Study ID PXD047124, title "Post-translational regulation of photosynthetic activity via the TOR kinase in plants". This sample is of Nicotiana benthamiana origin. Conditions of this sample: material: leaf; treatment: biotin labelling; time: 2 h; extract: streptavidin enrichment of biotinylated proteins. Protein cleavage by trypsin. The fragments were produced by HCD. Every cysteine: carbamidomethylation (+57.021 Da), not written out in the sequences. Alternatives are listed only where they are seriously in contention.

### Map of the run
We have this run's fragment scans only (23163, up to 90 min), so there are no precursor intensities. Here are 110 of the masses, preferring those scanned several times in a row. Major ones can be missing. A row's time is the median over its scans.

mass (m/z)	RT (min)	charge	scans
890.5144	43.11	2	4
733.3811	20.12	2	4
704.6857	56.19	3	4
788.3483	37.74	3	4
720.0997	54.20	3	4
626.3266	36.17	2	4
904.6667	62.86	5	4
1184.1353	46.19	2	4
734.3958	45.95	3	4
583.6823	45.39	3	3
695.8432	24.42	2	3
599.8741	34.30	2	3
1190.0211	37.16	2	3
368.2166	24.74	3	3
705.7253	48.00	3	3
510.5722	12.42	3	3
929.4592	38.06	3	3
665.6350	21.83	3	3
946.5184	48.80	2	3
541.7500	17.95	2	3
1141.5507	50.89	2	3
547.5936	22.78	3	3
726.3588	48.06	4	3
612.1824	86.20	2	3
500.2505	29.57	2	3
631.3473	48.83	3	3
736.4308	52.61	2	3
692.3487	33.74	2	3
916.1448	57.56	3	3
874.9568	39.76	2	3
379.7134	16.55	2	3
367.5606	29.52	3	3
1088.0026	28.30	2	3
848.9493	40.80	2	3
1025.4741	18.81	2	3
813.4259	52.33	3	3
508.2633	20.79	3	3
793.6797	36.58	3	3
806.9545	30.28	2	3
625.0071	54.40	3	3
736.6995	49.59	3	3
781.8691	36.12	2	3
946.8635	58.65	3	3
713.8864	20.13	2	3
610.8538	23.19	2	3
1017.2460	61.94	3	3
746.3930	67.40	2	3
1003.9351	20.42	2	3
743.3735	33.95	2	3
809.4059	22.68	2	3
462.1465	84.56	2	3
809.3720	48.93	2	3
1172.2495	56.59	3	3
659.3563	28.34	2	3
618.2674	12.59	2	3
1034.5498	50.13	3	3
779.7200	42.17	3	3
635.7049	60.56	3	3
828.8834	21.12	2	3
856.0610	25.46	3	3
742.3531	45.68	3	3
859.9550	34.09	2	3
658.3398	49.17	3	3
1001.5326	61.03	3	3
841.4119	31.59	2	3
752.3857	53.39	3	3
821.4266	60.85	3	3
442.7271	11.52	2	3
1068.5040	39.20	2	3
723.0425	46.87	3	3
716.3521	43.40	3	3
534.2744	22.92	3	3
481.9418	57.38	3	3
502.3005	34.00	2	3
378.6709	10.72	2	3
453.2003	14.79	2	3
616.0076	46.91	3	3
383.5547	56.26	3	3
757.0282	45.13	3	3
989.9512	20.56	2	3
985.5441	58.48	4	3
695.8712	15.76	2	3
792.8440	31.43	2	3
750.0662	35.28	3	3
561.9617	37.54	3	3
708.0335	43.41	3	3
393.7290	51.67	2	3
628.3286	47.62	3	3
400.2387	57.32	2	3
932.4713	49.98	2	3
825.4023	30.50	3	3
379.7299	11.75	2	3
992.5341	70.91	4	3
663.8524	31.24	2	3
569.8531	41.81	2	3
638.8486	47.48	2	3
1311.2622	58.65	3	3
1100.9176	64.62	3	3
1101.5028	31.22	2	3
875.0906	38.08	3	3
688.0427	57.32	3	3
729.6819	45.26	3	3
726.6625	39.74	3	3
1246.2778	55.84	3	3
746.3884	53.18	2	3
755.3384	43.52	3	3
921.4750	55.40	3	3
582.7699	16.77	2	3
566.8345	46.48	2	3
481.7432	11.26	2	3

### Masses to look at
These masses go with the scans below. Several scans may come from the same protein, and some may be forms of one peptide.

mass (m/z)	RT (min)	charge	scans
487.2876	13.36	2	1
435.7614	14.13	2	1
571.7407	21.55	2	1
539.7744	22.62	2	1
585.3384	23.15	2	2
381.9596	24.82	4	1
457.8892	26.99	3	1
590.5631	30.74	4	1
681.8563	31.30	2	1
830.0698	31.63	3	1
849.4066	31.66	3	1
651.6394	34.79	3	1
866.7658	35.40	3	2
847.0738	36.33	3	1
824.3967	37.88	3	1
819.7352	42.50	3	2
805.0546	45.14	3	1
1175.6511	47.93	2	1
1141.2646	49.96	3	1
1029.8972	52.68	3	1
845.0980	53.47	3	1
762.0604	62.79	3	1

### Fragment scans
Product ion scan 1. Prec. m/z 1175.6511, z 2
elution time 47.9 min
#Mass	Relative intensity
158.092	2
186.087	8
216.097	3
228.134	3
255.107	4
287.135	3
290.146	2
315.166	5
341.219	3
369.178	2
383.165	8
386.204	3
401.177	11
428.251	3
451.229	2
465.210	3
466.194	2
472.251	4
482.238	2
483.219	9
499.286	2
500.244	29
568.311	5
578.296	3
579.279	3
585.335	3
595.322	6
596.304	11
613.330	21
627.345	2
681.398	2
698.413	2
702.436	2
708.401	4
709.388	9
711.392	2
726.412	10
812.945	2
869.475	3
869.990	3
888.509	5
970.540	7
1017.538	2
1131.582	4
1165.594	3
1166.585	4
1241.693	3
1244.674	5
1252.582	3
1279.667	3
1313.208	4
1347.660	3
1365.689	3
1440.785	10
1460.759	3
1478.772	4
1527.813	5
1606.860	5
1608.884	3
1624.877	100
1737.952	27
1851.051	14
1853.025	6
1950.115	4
Identified fragments: y(6) at 702.436 | y(8) +GE at 888.509 | y(9) +E at 1017.538 | y(10) +N at 1131.582 | y(11) +L at 1244.674 | y(13) +PV at 1440.785 | y(14) +S at 1527.813 | y(15) +P at 1624.877 | y(15)(2+) at 812.945 | y(16) +L at 1737.952 | y(16)(2+) at 869.475 | y(17) +I at 1851.051 | y(18) +V at 1950.115 | b(2) +NA at 186.087 | b(4) +SQ at 401.177 | b(5) +V at 500.244 | b(6) +I at 613.330 | b(7) +L at 726.412 | y(15)-H2O at 1606.860 | b(3)-H2O at 255.107 | b(4)-H2O at 383.165 | b(5)-H2O at 482.238 | b(5)-NH3 at 483.219 | b(6)-H2O at 595.322 | b(6)-NH3 at 596.304 | b(7)-H2O at 708.401 | b(7)-NH3 at 709.388 | a(2) at 158.092 | a(5) at 472.251 | a(6) at 585.335 | a(7) at 698.413 | int(SQ) at 216.097 | int(QV) at 228.134 | int(ASQ) at 287.135 | int(SQV) at 315.166 | int(QVI) at 341.219 | int(ASQV) at 386.204 | int(SQVI) at 428.251
Ranked matches:
- NASQVILPSPVLNEGELESLLK 0.99

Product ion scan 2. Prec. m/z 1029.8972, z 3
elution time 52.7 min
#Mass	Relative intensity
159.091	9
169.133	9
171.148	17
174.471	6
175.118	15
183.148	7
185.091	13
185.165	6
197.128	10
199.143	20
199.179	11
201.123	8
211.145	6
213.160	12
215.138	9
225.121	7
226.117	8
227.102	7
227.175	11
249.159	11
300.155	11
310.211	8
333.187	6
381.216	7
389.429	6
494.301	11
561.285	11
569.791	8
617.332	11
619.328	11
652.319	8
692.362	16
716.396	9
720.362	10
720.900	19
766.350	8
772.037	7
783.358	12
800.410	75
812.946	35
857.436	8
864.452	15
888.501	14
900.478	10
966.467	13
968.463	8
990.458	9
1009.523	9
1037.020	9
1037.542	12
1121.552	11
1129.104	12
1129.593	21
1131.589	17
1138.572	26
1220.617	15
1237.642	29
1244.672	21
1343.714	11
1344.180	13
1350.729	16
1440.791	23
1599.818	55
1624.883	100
Against scan 1, the neutral mass is about 737.38 Da heavier. The peaks in common include scan 1's y(8), y(10), y(11), y(13), y(15) and y(15)(2+). Shifted by that mass: that scan's b(4) to 1138.572 (b(11) here), b(5) to 1237.642 (b(12) here), b(6) to 1350.729 (b(13) here).
Identified fragments: y(8) at 888.501 | y(10) +NE at 1131.589 | y(11) +L at 1244.672 | y(13) +PV at 1440.791 | y(13)(2+) at 720.900 | y(15) +PS at 1624.883 | y(15)(2+) at 812.946 | b(2) +IL at 227.175 | b(11) at 1138.572 | b(12) +V at 1237.642 | b(13) +I at 1350.729 | b(5)-H2O at 494.301 | b(11)-NH3 at 1121.552 | b(12)-NH3 at 1220.617 | a(2) at 199.179 | int(GEL) at 300.155 | int(PVL) at 310.211 | int(PSPV) at 381.216
Ranked matches:
- ILEVGPENASQVILPSPVLNEGELESLLK 0.90

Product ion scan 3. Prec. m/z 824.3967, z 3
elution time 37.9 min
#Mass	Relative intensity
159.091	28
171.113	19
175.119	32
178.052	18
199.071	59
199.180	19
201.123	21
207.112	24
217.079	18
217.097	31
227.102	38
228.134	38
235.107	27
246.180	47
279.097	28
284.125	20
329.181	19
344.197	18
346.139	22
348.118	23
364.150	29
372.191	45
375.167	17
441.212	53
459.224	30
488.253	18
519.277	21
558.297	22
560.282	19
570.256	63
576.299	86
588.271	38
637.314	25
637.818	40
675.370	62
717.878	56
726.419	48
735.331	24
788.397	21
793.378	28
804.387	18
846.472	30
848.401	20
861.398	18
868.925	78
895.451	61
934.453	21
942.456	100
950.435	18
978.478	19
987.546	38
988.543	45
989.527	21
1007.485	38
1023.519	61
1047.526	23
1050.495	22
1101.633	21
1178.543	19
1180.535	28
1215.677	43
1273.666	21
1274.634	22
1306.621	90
Identified fragments: y(2) +VK at 246.180 | y(5) +TGD at 519.277 | y(6) +G at 576.299 | y(7) +V at 675.370 | y(9) +GY at 895.451 | y(11) +GA at 1023.519 | y(14) +PAD at 1306.621 | y(15)(2+) +K at 717.878 | y(19)(2+) at 868.925 | y(20)(2+) +F at 942.456 | y(22)(2+) +SE at 1050.495 | b(3) +[Gln->pyro-Glu]-QIF at 372.191 | b(4) +S at 459.224 | b(5) +E at 588.271 | b(6) +F at 735.331 | y(6)-H2O at 558.297 | y(7)-H2O(2+) at 329.181 | y(17)-NH3(2+) at 788.397 | b(2)-H2O at 207.112 | b(4)-H2O at 441.212 | b(5)-H2O at 570.256 | a(3) at 344.197 | int(FS-H2O) at 217.097 | int(FS) at 235.107 | int(PAD) at 284.125 | int(FSE-H2O) at 346.139 | int(FSE) at 364.150
Ranked matches:
- [Gln->pyro-Glu]-QIFSEFSGGTKPADGAGYVGTGDVK 0.99

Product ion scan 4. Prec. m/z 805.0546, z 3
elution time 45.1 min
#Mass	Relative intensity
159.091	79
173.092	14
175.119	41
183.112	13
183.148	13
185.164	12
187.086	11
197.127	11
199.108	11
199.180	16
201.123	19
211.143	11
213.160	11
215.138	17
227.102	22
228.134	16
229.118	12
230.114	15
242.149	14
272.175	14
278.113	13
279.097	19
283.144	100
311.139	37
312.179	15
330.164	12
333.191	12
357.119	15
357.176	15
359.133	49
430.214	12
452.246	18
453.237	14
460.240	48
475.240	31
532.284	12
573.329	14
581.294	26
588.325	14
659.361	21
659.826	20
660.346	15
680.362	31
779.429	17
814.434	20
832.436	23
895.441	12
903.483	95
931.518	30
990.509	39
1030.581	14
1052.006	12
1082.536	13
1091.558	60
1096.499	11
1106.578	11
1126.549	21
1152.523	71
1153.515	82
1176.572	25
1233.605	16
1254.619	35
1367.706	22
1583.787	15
Identified fragments: y(1) +R at 175.119 | y(2) +H at 312.179 | y(3) +Y at 475.240 | y(4) +I at 588.325 | y(5) +A at 659.361 | y(7) +PF at 903.483 | y(7)(2+) at 452.246 | y(8) +S at 990.509 | y(9) +T at 1091.558 | y(10) +Y at 1254.619 | y(11) +L at 1367.706 | y(13) +SE at 1583.787 | y(17)(2+) at 1052.006 | b(2) +FY at 311.139 | a(2) at 283.144 | int(SEL) at 330.164 | int(DLQ) at 357.176
Ranked matches:
- FYYDLQSELYTSPFAIYHR 0.99

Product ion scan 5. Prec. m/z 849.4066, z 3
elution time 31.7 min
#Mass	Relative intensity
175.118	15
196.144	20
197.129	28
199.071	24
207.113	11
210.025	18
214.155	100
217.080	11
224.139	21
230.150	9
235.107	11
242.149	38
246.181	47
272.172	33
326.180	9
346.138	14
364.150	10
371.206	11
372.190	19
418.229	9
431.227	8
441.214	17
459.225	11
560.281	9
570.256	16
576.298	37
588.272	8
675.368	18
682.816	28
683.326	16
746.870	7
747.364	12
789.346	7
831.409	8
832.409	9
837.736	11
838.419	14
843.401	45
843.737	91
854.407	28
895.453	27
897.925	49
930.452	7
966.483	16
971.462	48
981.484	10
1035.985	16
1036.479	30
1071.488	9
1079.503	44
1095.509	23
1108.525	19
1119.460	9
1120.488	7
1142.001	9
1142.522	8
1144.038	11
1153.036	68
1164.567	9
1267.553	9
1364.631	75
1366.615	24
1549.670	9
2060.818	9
Identified fragments: y(2) +VK at 246.181 | y(4) +GD at 418.229 | y(6) +GT at 576.298 | y(7) +V at 675.368 | y(8) +Y at 838.419 | y(9) +G at 895.453 | y(10) +A at 966.483 | y(14) at 1364.631 | y(14)(2+) at 682.816 | y(15)(2+) +K at 746.870 | y(18)(2+) +GGT at 854.407 | y(19)(2+) +S at 897.925 | y(20)(2+) +F at 971.462 | y(21)(2+) +E at 1035.985 | y(22)(2+) +S at 1079.503 | y(23)(2+) +F at 1153.036 | b(2) +QI at 242.149 | y(23)-H2O(2+) at 1144.038 | b(2)-H2O at 224.139 | b(3)-H2O at 371.206 | b(3)-NH3 at 372.190 | b(4)-NH3 at 459.225 | b(5)-NH3 at 588.272 | b(10)-H2O at 1036.479 | b(11)-H2O at 1164.567 | b(23)-H2O(2+) at 1142.001 | b(23)-NH3(2+) at 1142.522 | a(2) at 214.155 | precursor-H2O(3+) at 843.401 | precursor-NH3(3+) at 843.737 | int(SE-H2O) at 199.071 | int(FS-CO) at 207.113 | int(SE) at 217.080 | int(TK) at 230.150 | int(FS) at 235.107 | int(FSE-H2O) at 346.138 | int(FSE) at 364.150
Ranked matches:
- QIFSEFSGGTKPGDEAGYVGTGDVK 0.99

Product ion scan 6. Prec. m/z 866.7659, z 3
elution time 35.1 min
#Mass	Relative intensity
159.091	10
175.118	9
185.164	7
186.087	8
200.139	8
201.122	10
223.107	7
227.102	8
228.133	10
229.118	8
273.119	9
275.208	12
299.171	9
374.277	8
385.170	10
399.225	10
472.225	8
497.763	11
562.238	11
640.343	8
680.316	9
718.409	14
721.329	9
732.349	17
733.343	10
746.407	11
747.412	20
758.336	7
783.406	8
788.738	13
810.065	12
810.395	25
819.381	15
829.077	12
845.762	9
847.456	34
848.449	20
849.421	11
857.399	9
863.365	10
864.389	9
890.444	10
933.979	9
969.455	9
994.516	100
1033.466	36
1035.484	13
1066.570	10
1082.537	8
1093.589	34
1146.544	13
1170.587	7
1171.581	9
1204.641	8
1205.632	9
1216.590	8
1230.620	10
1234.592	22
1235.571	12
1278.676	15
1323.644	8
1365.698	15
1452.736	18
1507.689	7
Identified fragments: y(2) +KK at 275.208 | y(3) +V at 374.277 | y(6) +NTE at 718.409 | y(7) +E at 847.456 | y(8) +F at 994.516 | y(8)(2+) at 497.763 | y(9) +V at 1093.589 | y(11) +GQ at 1278.676 | y(12) +S at 1365.698 | y(13) +S at 1452.736 | y(14)(2+) +L at 783.406 | y(16)(2+) +VD at 890.444 | y(17)(2+) +S at 933.979 | y(22)(3+) at 810.065 | b(5) at 472.225 | b(7) +M[Oxidation]I at 732.349 | b(8) +S at 819.381 | b(10) +VD at 1033.466 | b(11) +L at 1146.544 | y(10)-NH3 at 1204.641 | y(23)-NH3(2+) at 1234.592 | int(GQ) at 186.087 | int(QV-CO) at 200.139 | int(IS) at 201.122 | int(QV) at 228.133 | int(DL) at 229.118 | int(SGQ) at 273.119 | int(PGM[Oxidation]M[Oxidation]I) at 562.238 | y(22)(3+)+i at 810.395
Ranked matches:
- LGPGM[Oxidation]M[Oxidation]ISVDLSSGQVFENTEVKK 0.99

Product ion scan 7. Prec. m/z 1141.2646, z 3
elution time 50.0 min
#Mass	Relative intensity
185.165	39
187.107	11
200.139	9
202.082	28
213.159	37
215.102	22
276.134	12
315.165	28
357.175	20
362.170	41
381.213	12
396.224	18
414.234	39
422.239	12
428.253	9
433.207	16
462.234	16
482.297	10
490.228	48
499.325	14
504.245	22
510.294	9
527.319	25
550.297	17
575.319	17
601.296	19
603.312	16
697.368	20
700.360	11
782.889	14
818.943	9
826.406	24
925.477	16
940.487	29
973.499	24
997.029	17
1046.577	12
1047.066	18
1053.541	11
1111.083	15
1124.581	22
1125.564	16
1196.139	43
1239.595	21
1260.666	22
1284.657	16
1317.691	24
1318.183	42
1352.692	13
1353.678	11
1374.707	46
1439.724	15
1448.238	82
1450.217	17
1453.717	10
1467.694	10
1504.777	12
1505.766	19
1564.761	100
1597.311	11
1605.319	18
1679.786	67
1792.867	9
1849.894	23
Identified fragments: y(3) +YAK at 381.213 | y(5) +GY at 601.296 | y(6) +V at 700.360 | y(9) +SSV at 973.499 | y(12) +PVD at 1284.657 | y(15)(2+) +RPV at 818.943 | y(17)(2+) +GW at 940.487 | y(18)(2+) +L at 997.029 | y(19)(2+) +V at 1046.577 | y(20)(2+) +E at 1111.083 | y(22)(2+) +GL at 1196.139 | y(23)(2+) +E at 1260.666 | y(24)(2+) +N at 1317.691 | y(25)(2+) +N at 1374.707 | y(26)(2+) +F at 1448.238 | y(27)(2+) +I at 1504.777 | y(29)(2+) +SN at 1605.319 | b(2) +VI at 213.159 | b(4) +SN at 414.234 | b(5) +I at 527.319 | y(2)-H2O at 200.139 | y(26)-NH3(2+) at 1439.724 | b(4)-H2O at 396.224 | b(5)-NH3 at 510.294 | b(25)-H2O(2+) at 1352.692 | a(2) at 185.165 | a(5) at 499.325 | int(SV) at 187.107 | int(SN) at 202.082 | int(ISN) at 315.165 | int(ISNI) at 428.253 | int(SNIF) at 462.234 | y(24)(2+)+i at 1318.183
Ranked matches:
- VISNIFNNEGLEVLGWRPVPVDSSVVGYYAK 0.99
Further peaks fit a co-eluting peptide: DVFAGIDPDLDAQVEFGAFQK (2+), giving b(2) at 215.102 | b(3) at 362.170 | y(3) at 422.239 | b(4) at 433.207 | b(5) at 490.228 | y(5) at 550.297 | b(6) at 603.312 | y(6) at 697.368 | y(7) at 826.406 | y(8) at 925.477 | y(9) at 1053.541 | y(10) at 1124.581 | y(11) at 1239.595 | y(14) at 1564.761 | y(15) at 1679.786 | y(16) at 1792.867 | y(17) at 1849.894

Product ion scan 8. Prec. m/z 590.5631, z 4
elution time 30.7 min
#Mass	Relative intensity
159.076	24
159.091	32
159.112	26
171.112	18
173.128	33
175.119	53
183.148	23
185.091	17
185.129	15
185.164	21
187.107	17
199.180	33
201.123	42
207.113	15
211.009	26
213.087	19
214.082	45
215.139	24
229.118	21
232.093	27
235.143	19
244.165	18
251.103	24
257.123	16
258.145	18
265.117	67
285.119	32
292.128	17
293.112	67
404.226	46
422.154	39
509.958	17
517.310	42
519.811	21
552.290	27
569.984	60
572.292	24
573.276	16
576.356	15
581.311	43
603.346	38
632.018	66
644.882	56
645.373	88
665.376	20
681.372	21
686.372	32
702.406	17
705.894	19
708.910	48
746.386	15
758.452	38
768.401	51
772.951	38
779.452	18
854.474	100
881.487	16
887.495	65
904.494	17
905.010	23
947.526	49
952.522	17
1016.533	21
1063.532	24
Identified fragments: y(1) +R at 175.119 | y(9)(2+) at 519.811 | y(10)(2+) +L at 576.356 | y(11)(2+) +H at 644.882 | y(12)(2+) +Q at 708.910 | y(14)(2+) +YQ at 854.474 | y(14)(3+) at 569.984 | y(16)(2+) +SV at 947.526 | y(16)(3+) at 632.018 | y(17)(3+) +Y at 686.372 | b(3) +SGS at 232.093 | b(3)-H2O at 214.082 | b(4)-H2O at 285.119
Ranked matches:
- SGSAYSVYQQHLANRPVNVLR 0.99

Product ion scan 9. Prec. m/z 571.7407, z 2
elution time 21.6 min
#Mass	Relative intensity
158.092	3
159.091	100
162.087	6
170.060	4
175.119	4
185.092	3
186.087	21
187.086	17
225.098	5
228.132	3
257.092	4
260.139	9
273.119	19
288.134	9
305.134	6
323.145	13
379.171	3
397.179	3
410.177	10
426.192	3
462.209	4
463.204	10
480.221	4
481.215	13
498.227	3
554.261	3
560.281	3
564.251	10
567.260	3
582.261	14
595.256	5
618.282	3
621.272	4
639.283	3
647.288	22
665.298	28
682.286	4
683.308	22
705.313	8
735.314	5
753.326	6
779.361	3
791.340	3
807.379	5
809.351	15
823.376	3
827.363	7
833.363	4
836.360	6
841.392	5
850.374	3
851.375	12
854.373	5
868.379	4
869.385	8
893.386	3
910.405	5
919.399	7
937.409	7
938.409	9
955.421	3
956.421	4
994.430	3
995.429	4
Identified fragments: y(1) +R at 175.119 | y(5) at 618.282 | y(6) +S at 705.313 | y(7) +Y at 868.379 | y(1)-NH3 at 158.092 | y(2)-NH3 at 273.119 | y(7)-H2O at 850.374 | b(2)-H2O at 257.092 | a(3) at 410.177
Ranked matches:
- [Gln->pyro-Glu]-QYYSNDVDR 0.90

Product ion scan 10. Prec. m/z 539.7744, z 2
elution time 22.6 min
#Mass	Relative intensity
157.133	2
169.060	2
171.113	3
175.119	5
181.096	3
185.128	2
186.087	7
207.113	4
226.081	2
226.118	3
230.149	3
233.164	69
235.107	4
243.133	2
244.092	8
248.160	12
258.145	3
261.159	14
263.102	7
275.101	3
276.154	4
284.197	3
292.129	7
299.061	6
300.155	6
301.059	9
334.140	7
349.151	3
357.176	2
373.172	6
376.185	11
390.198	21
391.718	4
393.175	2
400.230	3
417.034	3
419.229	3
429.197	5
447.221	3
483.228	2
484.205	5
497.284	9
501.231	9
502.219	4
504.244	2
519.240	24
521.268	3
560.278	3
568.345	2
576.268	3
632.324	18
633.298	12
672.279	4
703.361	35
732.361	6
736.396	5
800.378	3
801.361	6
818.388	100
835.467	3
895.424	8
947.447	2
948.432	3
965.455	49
Identified fragments: y(2) +EK at 276.154 | y(3) +N at 390.198 | y(4) +E at 519.240 | y(5) +I at 632.324 | y(6) +A at 703.361 | y(7) +D at 818.388 | y(8) +F at 965.455 | y(8)(2+) at 483.228 | b(2) +IF at 261.159 | b(3) +D at 376.185 | b(4) +A at 447.221 | y(2)-H2O at 258.145 | y(3)-NH3 at 373.172 | y(4)-H2O at 501.231 | y(4)-NH3 at 502.219 | y(7)-H2O at 800.378 | y(7)-NH3 at 801.361 | y(8)-H2O at 947.447 | y(8)-NH3 at 948.432 | a(2) at 233.164 | a(4) at 419.229 | int(AI-CO) at 157.133 | int(AI) at 185.128 | int(EN-H2O) at 226.081 | int(FD-CO) at 235.107 | int(IE) at 243.133 | int(EN) at 244.092 | int(FD) at 263.102 | int(DAI) at 300.155 | int(FDA) at 334.140 | int(IEN) at 357.176 | int(DAIE) at 429.197
Ranked matches:
- IFDAIENEK 0.99

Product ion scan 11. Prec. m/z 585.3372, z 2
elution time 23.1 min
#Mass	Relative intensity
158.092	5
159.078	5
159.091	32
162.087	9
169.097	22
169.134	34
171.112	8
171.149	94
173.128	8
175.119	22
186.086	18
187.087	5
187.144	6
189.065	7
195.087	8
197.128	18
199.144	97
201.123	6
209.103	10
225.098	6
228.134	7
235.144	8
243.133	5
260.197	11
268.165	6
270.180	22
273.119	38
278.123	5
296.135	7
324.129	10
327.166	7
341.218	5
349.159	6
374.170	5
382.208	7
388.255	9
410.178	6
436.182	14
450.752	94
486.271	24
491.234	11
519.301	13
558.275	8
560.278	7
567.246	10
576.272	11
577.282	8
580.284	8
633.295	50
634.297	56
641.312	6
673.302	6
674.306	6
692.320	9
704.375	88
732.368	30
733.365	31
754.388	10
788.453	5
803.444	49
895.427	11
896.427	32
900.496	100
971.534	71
Identified fragments: y(2) +LK at 260.197 | y(3) +Q at 388.255 | y(6) +GQM at 704.375 | y(7) +V at 803.444 | y(8) +P at 900.496 | y(8)(2+) at 450.752 | y(9) +A at 971.534 | y(9)(2+) at 486.271 | b(2) +VV at 199.144 | b(3) +A at 270.180 | a(2) at 171.149 | int(GQ-CO) at 158.092 | int(AP) at 169.097 | int(PV-CO) at 169.134 | int(VA) at 171.112 | int(GQ) at 186.086 | int(PV) at 197.128 | int(VAP) at 268.165 | int(PVGQ) at 382.208
Ranked matches:
- VVAPVGQMQLK 0.99

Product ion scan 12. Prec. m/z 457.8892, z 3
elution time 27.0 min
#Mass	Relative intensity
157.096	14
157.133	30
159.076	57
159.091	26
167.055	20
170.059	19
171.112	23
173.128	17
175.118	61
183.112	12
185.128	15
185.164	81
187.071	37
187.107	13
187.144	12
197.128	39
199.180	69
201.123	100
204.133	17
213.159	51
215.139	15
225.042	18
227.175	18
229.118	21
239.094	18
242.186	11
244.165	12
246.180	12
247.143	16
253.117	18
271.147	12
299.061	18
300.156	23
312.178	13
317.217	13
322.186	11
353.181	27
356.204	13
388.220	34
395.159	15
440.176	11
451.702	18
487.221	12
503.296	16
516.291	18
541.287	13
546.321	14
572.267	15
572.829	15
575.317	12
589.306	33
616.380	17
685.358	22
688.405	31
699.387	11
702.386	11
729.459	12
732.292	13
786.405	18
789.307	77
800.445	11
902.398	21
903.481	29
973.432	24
Identified fragments: y(1) +R at 175.118 | y(2) +H at 312.178 | y(4) +ME at 572.267 | y(5) +C at 732.292 | y(6) +G at 789.307 | y(6)(2+) at 395.159 | y(7) +L at 902.398 | y(7)(2+) at 451.702 | y(8) +A at 973.432 | y(8)(2+) at 487.221 | b(2) +DA at 187.071 | b(3) +L at 300.156 | a(2) at 159.076
Ranked matches:
- DALVALGCMEHR 0.99

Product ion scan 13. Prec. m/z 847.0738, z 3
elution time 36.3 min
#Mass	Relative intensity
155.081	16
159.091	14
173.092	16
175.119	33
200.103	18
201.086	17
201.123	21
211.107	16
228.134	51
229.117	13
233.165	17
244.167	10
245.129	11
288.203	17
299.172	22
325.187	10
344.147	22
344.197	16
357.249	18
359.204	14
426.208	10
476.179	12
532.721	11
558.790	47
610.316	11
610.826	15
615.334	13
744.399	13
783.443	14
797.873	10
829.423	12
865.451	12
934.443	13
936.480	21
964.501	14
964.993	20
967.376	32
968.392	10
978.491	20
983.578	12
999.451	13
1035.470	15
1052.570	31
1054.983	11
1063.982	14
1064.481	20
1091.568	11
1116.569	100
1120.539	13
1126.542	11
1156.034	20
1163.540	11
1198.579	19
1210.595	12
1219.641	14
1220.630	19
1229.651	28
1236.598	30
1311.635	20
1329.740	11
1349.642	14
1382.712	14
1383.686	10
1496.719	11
Identified fragments: y(9) at 1116.569 | y(9)(2+) at 558.790 | y(10) +I at 1229.651 | y(10)(2+) at 615.334 | b(8) at 967.376 | y(9)-CH4SO at 1052.570 | a(2) at 233.165 | int(PFV) at 344.197
Ranked matches:
- FLQM[Oxidation]SDDNPFVIPEM[Oxidation]EPTLRK 0.35

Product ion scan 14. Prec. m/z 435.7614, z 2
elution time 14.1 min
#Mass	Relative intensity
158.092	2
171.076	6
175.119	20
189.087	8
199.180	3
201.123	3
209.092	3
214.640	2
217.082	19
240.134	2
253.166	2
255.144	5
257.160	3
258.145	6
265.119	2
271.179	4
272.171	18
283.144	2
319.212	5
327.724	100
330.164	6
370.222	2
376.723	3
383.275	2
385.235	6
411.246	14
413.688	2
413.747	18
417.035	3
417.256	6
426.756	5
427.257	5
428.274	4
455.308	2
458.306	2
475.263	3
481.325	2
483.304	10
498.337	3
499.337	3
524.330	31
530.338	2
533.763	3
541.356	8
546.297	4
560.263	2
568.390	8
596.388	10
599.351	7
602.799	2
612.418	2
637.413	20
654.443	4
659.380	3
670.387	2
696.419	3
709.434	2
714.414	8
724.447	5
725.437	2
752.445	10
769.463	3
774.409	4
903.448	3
Identified fragments: y(1) +R at 175.119 | y(2) +P at 272.171 | y(3) +R at 428.274 | y(4) +L at 541.356 | y(4)(2+) at 271.179 | y(5) +I at 654.443 | y(5)(2+) at 327.724 | y(6) +D at 769.463 | y(6)(2+) at 385.235 | b(2) +TD at 217.082 | b(3) +I at 330.164 | b(5) +LR at 599.351 | y(1)-NH3 at 158.092 | y(2)-NH3 at 255.144 | y(3)-NH3 at 411.246 | y(4)-NH3 at 524.330 | y(5)-NH3 at 637.413 | y(5)-NH3(2+) at 319.212 | y(6)-NH3 at 752.445 | y(6)-NH3(2+) at 376.723 | a(2) at 189.087 | precursor-H2O(2+) at 426.756 | int(ILR) at 383.275 | precursor-H2O(2+)+i at 427.257
Ranked matches:
- TDILRPR 0.95
- TDIIRPR 0.05
These differ only by I and L, which have the same mass.

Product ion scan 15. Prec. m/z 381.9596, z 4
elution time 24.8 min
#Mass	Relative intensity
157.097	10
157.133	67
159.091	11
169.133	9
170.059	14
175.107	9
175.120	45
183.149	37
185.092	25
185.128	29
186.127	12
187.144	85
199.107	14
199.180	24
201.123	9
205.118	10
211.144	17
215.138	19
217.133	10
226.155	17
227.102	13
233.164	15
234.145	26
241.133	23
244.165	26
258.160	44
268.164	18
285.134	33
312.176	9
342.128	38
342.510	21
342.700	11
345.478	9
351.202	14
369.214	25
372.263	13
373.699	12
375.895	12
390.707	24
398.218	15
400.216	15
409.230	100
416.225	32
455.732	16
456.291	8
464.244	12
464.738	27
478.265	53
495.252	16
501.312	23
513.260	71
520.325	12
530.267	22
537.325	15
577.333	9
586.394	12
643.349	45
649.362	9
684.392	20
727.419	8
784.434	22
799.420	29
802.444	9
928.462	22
Identified fragments: y(1) +R at 175.120 | y(2) +H at 312.176 | y(3) +P at 409.230 | y(3)(2+) at 205.118 | y(4) +K at 537.325 | y(5) +F at 684.392 | y(5)(2+) at 342.700 | y(6) +D at 799.420 | y(6)(2+) at 400.216 | y(7) +E at 928.462 | y(7)(2+) at 464.738 | y(8)(2+) +P at 513.260 | y(8)(3+) at 342.510 | b(2) +AI at 185.128 | y(7)-H2O(2+) at 455.732 | b(3)-H2O at 268.164 | b(4)-H2O at 369.214 | a(2) at 157.133 | int(PED) at 342.128
Ranked matches:
- AITTLPEDFKPHR 0.99

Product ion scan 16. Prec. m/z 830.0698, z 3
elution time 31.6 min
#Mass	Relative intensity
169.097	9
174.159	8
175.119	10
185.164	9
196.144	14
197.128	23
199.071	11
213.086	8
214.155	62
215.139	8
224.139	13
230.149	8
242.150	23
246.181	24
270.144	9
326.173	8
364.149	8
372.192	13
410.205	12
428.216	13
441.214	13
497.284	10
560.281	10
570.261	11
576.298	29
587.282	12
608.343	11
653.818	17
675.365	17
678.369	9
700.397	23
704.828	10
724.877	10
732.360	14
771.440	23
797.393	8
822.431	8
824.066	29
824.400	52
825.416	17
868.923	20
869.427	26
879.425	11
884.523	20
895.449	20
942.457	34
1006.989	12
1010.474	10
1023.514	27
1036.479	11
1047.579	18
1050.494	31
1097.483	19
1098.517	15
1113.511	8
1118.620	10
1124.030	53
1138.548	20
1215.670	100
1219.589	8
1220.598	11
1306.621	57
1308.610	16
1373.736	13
Compared with scan 3, the neutral mass is about 17.02 Da heavier. Recurring here: scan 3's y(6), y(7), y(9), y(11), y(14), y(19)(2+), y(20)(2+) and y(22)(2+).
Identified fragments: y(2) +VK at 246.181 | y(6) at 576.298 | y(7) +V at 675.365 | y(9) +GY at 895.449 | y(11) +GA at 1023.514 | y(12) +D at 1138.548 | y(14) +PA at 1306.621 | y(14)(2+) at 653.818 | y(18)(2+) at 825.416 | y(19)(2+) +S at 868.923 | y(20)(2+) +F at 942.457 | y(21)(2+) +E at 1006.989 | y(22)(2+) +S at 1050.494 | y(23)(2+) +F at 1124.030 | b(2) +QI at 242.150 | b(2)-H2O at 224.139 | b(3)-NH3 at 372.192 | b(5)-H2O at 587.282 | b(10)-H2O at 1036.479 | b(23)-NH3(2+) at 1113.511 | a(2) at 214.155 | precursor-H2O(3+) at 824.066 | precursor-NH3(3+) at 824.400 | int(PA) at 169.097 | int(TK) at 230.149 | int(FSE) at 364.149 | y(19)(2+)+i at 869.427
Ranked matches:
- QIFSEFSGGTKPADGAGYVGTGDVK 0.99
Further peaks fit a co-eluting peptide: STVGTPAYIAPEVLSR (2+), giving y(1) at 175.119 | y(6) at 700.397 | y(7) at 771.440 | y(8) at 884.523 | y(9) at 1047.579 | y(10) at 1118.620 | y(11) at 1215.670 | y(13) at 1373.736

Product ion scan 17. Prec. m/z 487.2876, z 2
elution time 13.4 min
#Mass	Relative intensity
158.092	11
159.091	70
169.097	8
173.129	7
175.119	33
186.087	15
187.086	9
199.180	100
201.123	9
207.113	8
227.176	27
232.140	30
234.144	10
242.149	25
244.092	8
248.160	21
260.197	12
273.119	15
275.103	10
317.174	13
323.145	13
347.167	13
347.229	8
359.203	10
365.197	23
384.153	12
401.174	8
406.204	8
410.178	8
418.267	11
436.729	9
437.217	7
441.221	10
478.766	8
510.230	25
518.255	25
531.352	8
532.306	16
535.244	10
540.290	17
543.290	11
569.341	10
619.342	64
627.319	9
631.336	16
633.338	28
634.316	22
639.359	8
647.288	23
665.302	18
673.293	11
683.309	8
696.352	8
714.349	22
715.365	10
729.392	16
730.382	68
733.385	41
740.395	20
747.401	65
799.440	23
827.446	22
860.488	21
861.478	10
Identified fragments: y(2) +TK at 248.160 | y(3) +V at 347.229 | y(5) +GQ at 532.306 | y(6) +S at 619.342 | y(7) +Q at 747.401 | y(8) +L at 860.488 | b(2) +LL at 227.176 | y(7)-H2O at 729.392 | y(7)-NH3 at 730.382 | y(7)-H2O(2+) at 365.197 | a(2) at 199.180 | int(QSG) at 273.119
Ranked matches:
- LLQSGQVTK 0.99

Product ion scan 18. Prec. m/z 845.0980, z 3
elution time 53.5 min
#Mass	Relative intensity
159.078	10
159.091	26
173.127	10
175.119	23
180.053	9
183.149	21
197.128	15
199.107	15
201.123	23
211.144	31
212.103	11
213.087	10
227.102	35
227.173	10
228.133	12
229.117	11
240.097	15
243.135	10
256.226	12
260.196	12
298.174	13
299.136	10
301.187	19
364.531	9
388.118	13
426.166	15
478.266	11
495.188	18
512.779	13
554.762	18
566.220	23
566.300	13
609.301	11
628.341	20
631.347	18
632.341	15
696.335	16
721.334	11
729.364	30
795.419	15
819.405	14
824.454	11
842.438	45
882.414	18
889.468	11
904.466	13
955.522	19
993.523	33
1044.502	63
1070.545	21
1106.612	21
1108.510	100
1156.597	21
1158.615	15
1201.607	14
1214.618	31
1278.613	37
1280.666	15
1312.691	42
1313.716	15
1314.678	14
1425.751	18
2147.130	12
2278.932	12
Identified fragments: y(1) +R at 175.119 | y(5) at 609.301 | y(6) +S at 696.335 | y(7) +W at 882.414 | y(9) +PE at 1108.510 | y(9)(2+) at 554.762 | y(11) +GL at 1278.613 | b(5) at 566.300 | b(6) +Y at 729.364 | b(7) +I at 842.438 | b(8) +L at 955.522 | b(8)(2+) at 478.266 | b(10) +SN at 1156.597 | b(11)(2+) +V at 628.341 | b(12) +G at 1312.691 | y(6)-CH4SO at 632.341 | y(11)-CH4SO at 1214.618 | b(9)-H2O(2+) at 512.779 | Imm-W at 159.091
Ranked matches:
- HLDLSYILSNVGLPEWSSSM[Oxidation]IR 0.50
- HLDLSYLLSNVGLPEWSSSM[Oxidation]IR 0.50
These differ only by I and L, which have the same mass.

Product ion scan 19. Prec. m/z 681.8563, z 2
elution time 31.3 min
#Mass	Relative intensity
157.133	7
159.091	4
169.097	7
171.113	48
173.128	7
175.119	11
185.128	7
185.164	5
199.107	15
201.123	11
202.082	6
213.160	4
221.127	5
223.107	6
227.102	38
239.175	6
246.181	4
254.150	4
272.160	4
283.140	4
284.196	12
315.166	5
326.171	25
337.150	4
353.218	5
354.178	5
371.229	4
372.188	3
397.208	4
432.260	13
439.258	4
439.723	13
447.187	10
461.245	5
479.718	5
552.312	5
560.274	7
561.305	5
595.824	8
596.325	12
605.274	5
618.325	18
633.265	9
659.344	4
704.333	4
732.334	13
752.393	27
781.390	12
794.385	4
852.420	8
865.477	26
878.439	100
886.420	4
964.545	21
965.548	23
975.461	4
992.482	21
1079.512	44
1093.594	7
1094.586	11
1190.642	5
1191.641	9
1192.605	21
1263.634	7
Identified fragments: y(2) +VK at 246.181 | y(3) +W at 432.260 | y(4) +E at 561.305 | y(5) +G at 618.325 | y(6) +Y at 781.390 | y(7) +P at 878.439 | y(7)(2+) at 439.723 | y(8) +N at 992.482 | y(9) +S at 1079.512 | y(10) +L at 1192.605 | y(11) +A at 1263.634 | b(2) +VA at 171.113 | b(3) +L at 284.196 | b(4) +S at 371.229 | y(8)-NH3 at 975.461 | b(4)-H2O at 353.218 | int(AL-CO) at 157.133 | int(LS-CO) at 173.128 | int(AL) at 185.128 | int(LS) at 201.123 | int(SN) at 202.082 | int(ALS-H2O) at 254.150 | int(ALS) at 272.160 | int(LSN) at 315.166 | int(PYGE) at 447.187 | int(PYGEW) at 633.265 | int(PYGEWV) at 732.334 | Imm-W at 159.091
Ranked matches:
- VALSNPYGEWVK 0.99
Further peaks fit a co-eluting peptide: VAPEVIAEYTIR (2+), giving y(1) at 175.119 | b(4) at 397.208 | y(4) at 552.312 | y(6) at 752.393 | y(7) at 865.477 | y(8) at 964.545 | y(9) at 1093.594 | y(10) at 1190.642

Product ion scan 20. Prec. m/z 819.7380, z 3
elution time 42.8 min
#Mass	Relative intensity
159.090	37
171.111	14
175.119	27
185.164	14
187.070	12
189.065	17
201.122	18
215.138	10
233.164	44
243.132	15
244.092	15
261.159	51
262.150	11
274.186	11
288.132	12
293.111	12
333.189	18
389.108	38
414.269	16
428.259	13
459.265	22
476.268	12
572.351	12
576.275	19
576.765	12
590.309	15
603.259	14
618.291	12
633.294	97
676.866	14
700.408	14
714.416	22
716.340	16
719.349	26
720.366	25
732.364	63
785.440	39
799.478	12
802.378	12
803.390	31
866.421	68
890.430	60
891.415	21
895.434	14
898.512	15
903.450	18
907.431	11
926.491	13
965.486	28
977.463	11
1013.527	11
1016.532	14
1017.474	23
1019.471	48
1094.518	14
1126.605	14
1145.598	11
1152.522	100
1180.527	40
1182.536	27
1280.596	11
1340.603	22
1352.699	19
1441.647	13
Identified fragments: y(4) at 476.268 | y(5) +N at 590.309 | y(6) +E at 719.349 | y(7) +F at 866.421 | y(8) +V at 965.486 | b(2) +LG at 171.111 | b(6) at 603.259 | b(7) +I at 716.340 | b(10) +SVD at 1017.474
Ranked matches:
- LGPGMM[Oxidation]ISVDLSSGQVFENTEVK at M+3 0.45
- LGPGM[Oxidation]MISVDLSSGQVFENTEVK at M+3 0.25
- LGP[Oxidation]GMMISVDLSSGQVFENTEVK at M+3 0.20
Localization is not certain.

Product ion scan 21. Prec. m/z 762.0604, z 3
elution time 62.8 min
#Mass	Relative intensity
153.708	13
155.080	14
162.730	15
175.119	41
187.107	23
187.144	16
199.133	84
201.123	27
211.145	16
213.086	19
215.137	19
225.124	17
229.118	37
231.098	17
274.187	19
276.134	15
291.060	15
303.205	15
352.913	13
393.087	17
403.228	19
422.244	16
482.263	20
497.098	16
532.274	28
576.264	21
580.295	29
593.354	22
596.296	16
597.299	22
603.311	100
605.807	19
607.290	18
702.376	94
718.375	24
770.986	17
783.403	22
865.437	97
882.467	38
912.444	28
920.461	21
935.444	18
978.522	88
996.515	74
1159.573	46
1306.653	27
Identified fragments: y(1) +R at 175.119 | y(2) +V at 274.187 | y(3) +E at 403.228 | y(4) +E at 532.274 | y(5) +A at 603.311 | y(6) +V at 702.376 | y(7) +Y at 865.437 | y(8) +L at 978.522 | b(8) at 783.403 | b(9) +V at 882.467 | b(10) +N at 996.515 | b(11) +Y at 1159.573 | b(12) +F at 1306.653 | int(PG) at 155.080 | int(DL-CO) at 201.123 | int(DL) at 229.118 | int(PGDLV) at 482.263
Ranked matches:
- FPGVPGDLVNYFLYVAEEVR 0.99

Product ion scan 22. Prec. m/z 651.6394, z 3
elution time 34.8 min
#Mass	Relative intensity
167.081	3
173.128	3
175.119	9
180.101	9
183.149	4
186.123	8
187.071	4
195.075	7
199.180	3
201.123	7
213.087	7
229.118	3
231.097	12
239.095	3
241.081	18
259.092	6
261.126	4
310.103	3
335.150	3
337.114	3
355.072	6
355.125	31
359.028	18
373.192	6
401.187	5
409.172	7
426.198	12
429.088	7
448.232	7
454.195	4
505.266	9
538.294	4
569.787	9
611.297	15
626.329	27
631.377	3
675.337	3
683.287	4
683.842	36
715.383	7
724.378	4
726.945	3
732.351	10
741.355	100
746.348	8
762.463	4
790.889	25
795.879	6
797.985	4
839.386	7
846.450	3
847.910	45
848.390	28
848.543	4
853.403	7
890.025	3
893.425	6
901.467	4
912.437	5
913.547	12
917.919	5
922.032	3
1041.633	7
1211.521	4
Identified fragments: y(1) +R at 175.119 | y(2) +C at 335.150 | y(3) +I at 448.232 | y(4) +Y at 611.297 | y(5) +L at 724.378 | y(7)(2+) +RE at 505.266 | y(8)(2+) +E at 569.787 | y(9)(2+) +I at 626.329 | y(10)(2+) +D at 683.842 | y(11)(2+) +D at 741.355 | y(12)(2+) +V at 790.889 | y(13)(2+) +N at 847.910 | y(14)(2+) +E at 912.437 | b(2) +EE at 259.092 | y(11)-H2O(2+) at 732.351 | b(2)-H2O at 241.081 | b(3)-H2O at 355.125 | b(4)-H2O at 454.195 | b(10)-H2O at 1211.521 | a(2) at 231.097 | int(DI-CO) at 201.123 | int(DI) at 229.118
Ranked matches:
- EENVDDIERELYICR 0.99

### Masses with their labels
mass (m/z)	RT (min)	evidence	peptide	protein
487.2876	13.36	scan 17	LLQSGQVTK	2-oxoglutarate dehydrogenase, mitochondrial (A0A1U7YGN8)
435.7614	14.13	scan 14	TDILRPR	glutamate synthase (ferredoxin) (A0A1U7Y601)
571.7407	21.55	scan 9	[Gln->pyro-Glu]-QYYSNDVDR	2-oxoglutarate dehydrogenase, mitochondrial (A0A1U7YGN8)
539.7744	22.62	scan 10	IFDAIENEK	glutamate synthase (ferredoxin) (A0A1U7Y601)
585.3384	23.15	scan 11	VVAPVGQMQLK	glutamate synthase (ferredoxin) (A0A1U7Y601)
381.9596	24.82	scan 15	AITTLPEDFKPHR	2-oxoglutarate dehydrogenase, mitochondrial (A0A1U7YGN8)
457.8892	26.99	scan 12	DALVALGCMEHR	glutamate synthase (ferredoxin) (A0A1U7Y601)
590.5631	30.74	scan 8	SGSAYSVYQQHLANRPVNVLR	glutamate synthase (ferredoxin) (A0A1U7Y601)
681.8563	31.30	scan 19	VALSNPYGEWVK	glutamate synthase (ferredoxin) (A0A1U7Y601)
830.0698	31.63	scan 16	QIFSEFSGGTKPADGAGYVGTGDVK	2-oxoglutarate dehydrogenase, mitochondrial (A0A1U7YGN8)
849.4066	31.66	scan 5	QIFSEFSGGTKPGDEAGYVGTGDVK	a variant or close relative of 2-oxoglutarate dehydrogenase, mitochondrial (A0A1U7YGN8)
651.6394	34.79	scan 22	EENVDDIERELYICR	glutamate synthase (ferredoxin) (A0A1U7Y601)
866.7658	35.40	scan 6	LGPGM[Oxidation]M[Oxidation]ISVDLSSGQVFENTEVKK	glutamate synthase (ferredoxin) (A0A1U7Y601)
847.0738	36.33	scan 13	FLQM[Oxidation]SDDNPFVIPEM[Oxidation]EPTLRK (only a guess)	2-oxoglutarate dehydrogenase, mitochondrial (A0A1U7YGN8), if the peptide is right
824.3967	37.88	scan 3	[Gln->pyro-Glu]-QIFSEFSGGTKPADGAGYVGTGDVK	2-oxoglutarate dehydrogenase, mitochondrial (A0A1U7YGN8)
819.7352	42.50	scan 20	LGPGMM[Oxidation]ISVDLSSGQVFENTEVK at M+3 (site uncertain)	glutamate synthase (ferredoxin) (A0A1U7Y601)
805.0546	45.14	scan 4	FYYDLQSELYTSPFAIYHR	glutamate synthase (ferredoxin) (A0A1U7Y601)
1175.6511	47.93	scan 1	NASQVILPSPVLNEGELESLLK	glutamate synthase (ferredoxin) (A0A1U7Y601)
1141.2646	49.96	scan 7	VISNIFNNEGLEVLGWRPVPVDSSVVGYYAK	glutamate synthase (ferredoxin) (A0A1U7Y601)
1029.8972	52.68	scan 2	ILEVGPENASQVILPSPVLNEGELESLLK	glutamate synthase (ferredoxin) (A0A1U7Y601)
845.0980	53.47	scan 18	HLDLSYILSNVGLPEWSSSM[Oxidation]IR (I or L uncertain)	glutamate synthase (ferredoxin) (A0A1U7Y601)
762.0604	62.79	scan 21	FPGVPGDLVNYFLYVAEEVR	glutamate synthase (ferredoxin) (A0A1U7Y601)

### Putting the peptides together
- Scans 1, 2, 4, 6, 7, 8, 10, 11, 12, 14, 18, 19, 20, 21 and 22: 15 peptides of glutamate synthase (ferredoxin) (LOC104241431, A0A1U7Y601, Nicotiana sylvestris). These scans cover residues 123-134, 195-225, 241-255, 295-313, 492-515, 517-528, 635-663, 922-942, 1261-1280, 1298-1304, 1313-1334, 1355-1363 and 1550-1560 of its 1625 residues.
- Scans 3, 5, 9, 15, 16 and 17: 5 peptides of 2-oxoglutarate dehydrogenase, mitochondrial (LOC104244628, A0A1U7YGN8, Nicotiana sylvestris) or of its close relatives. Scan 13 may belong here too.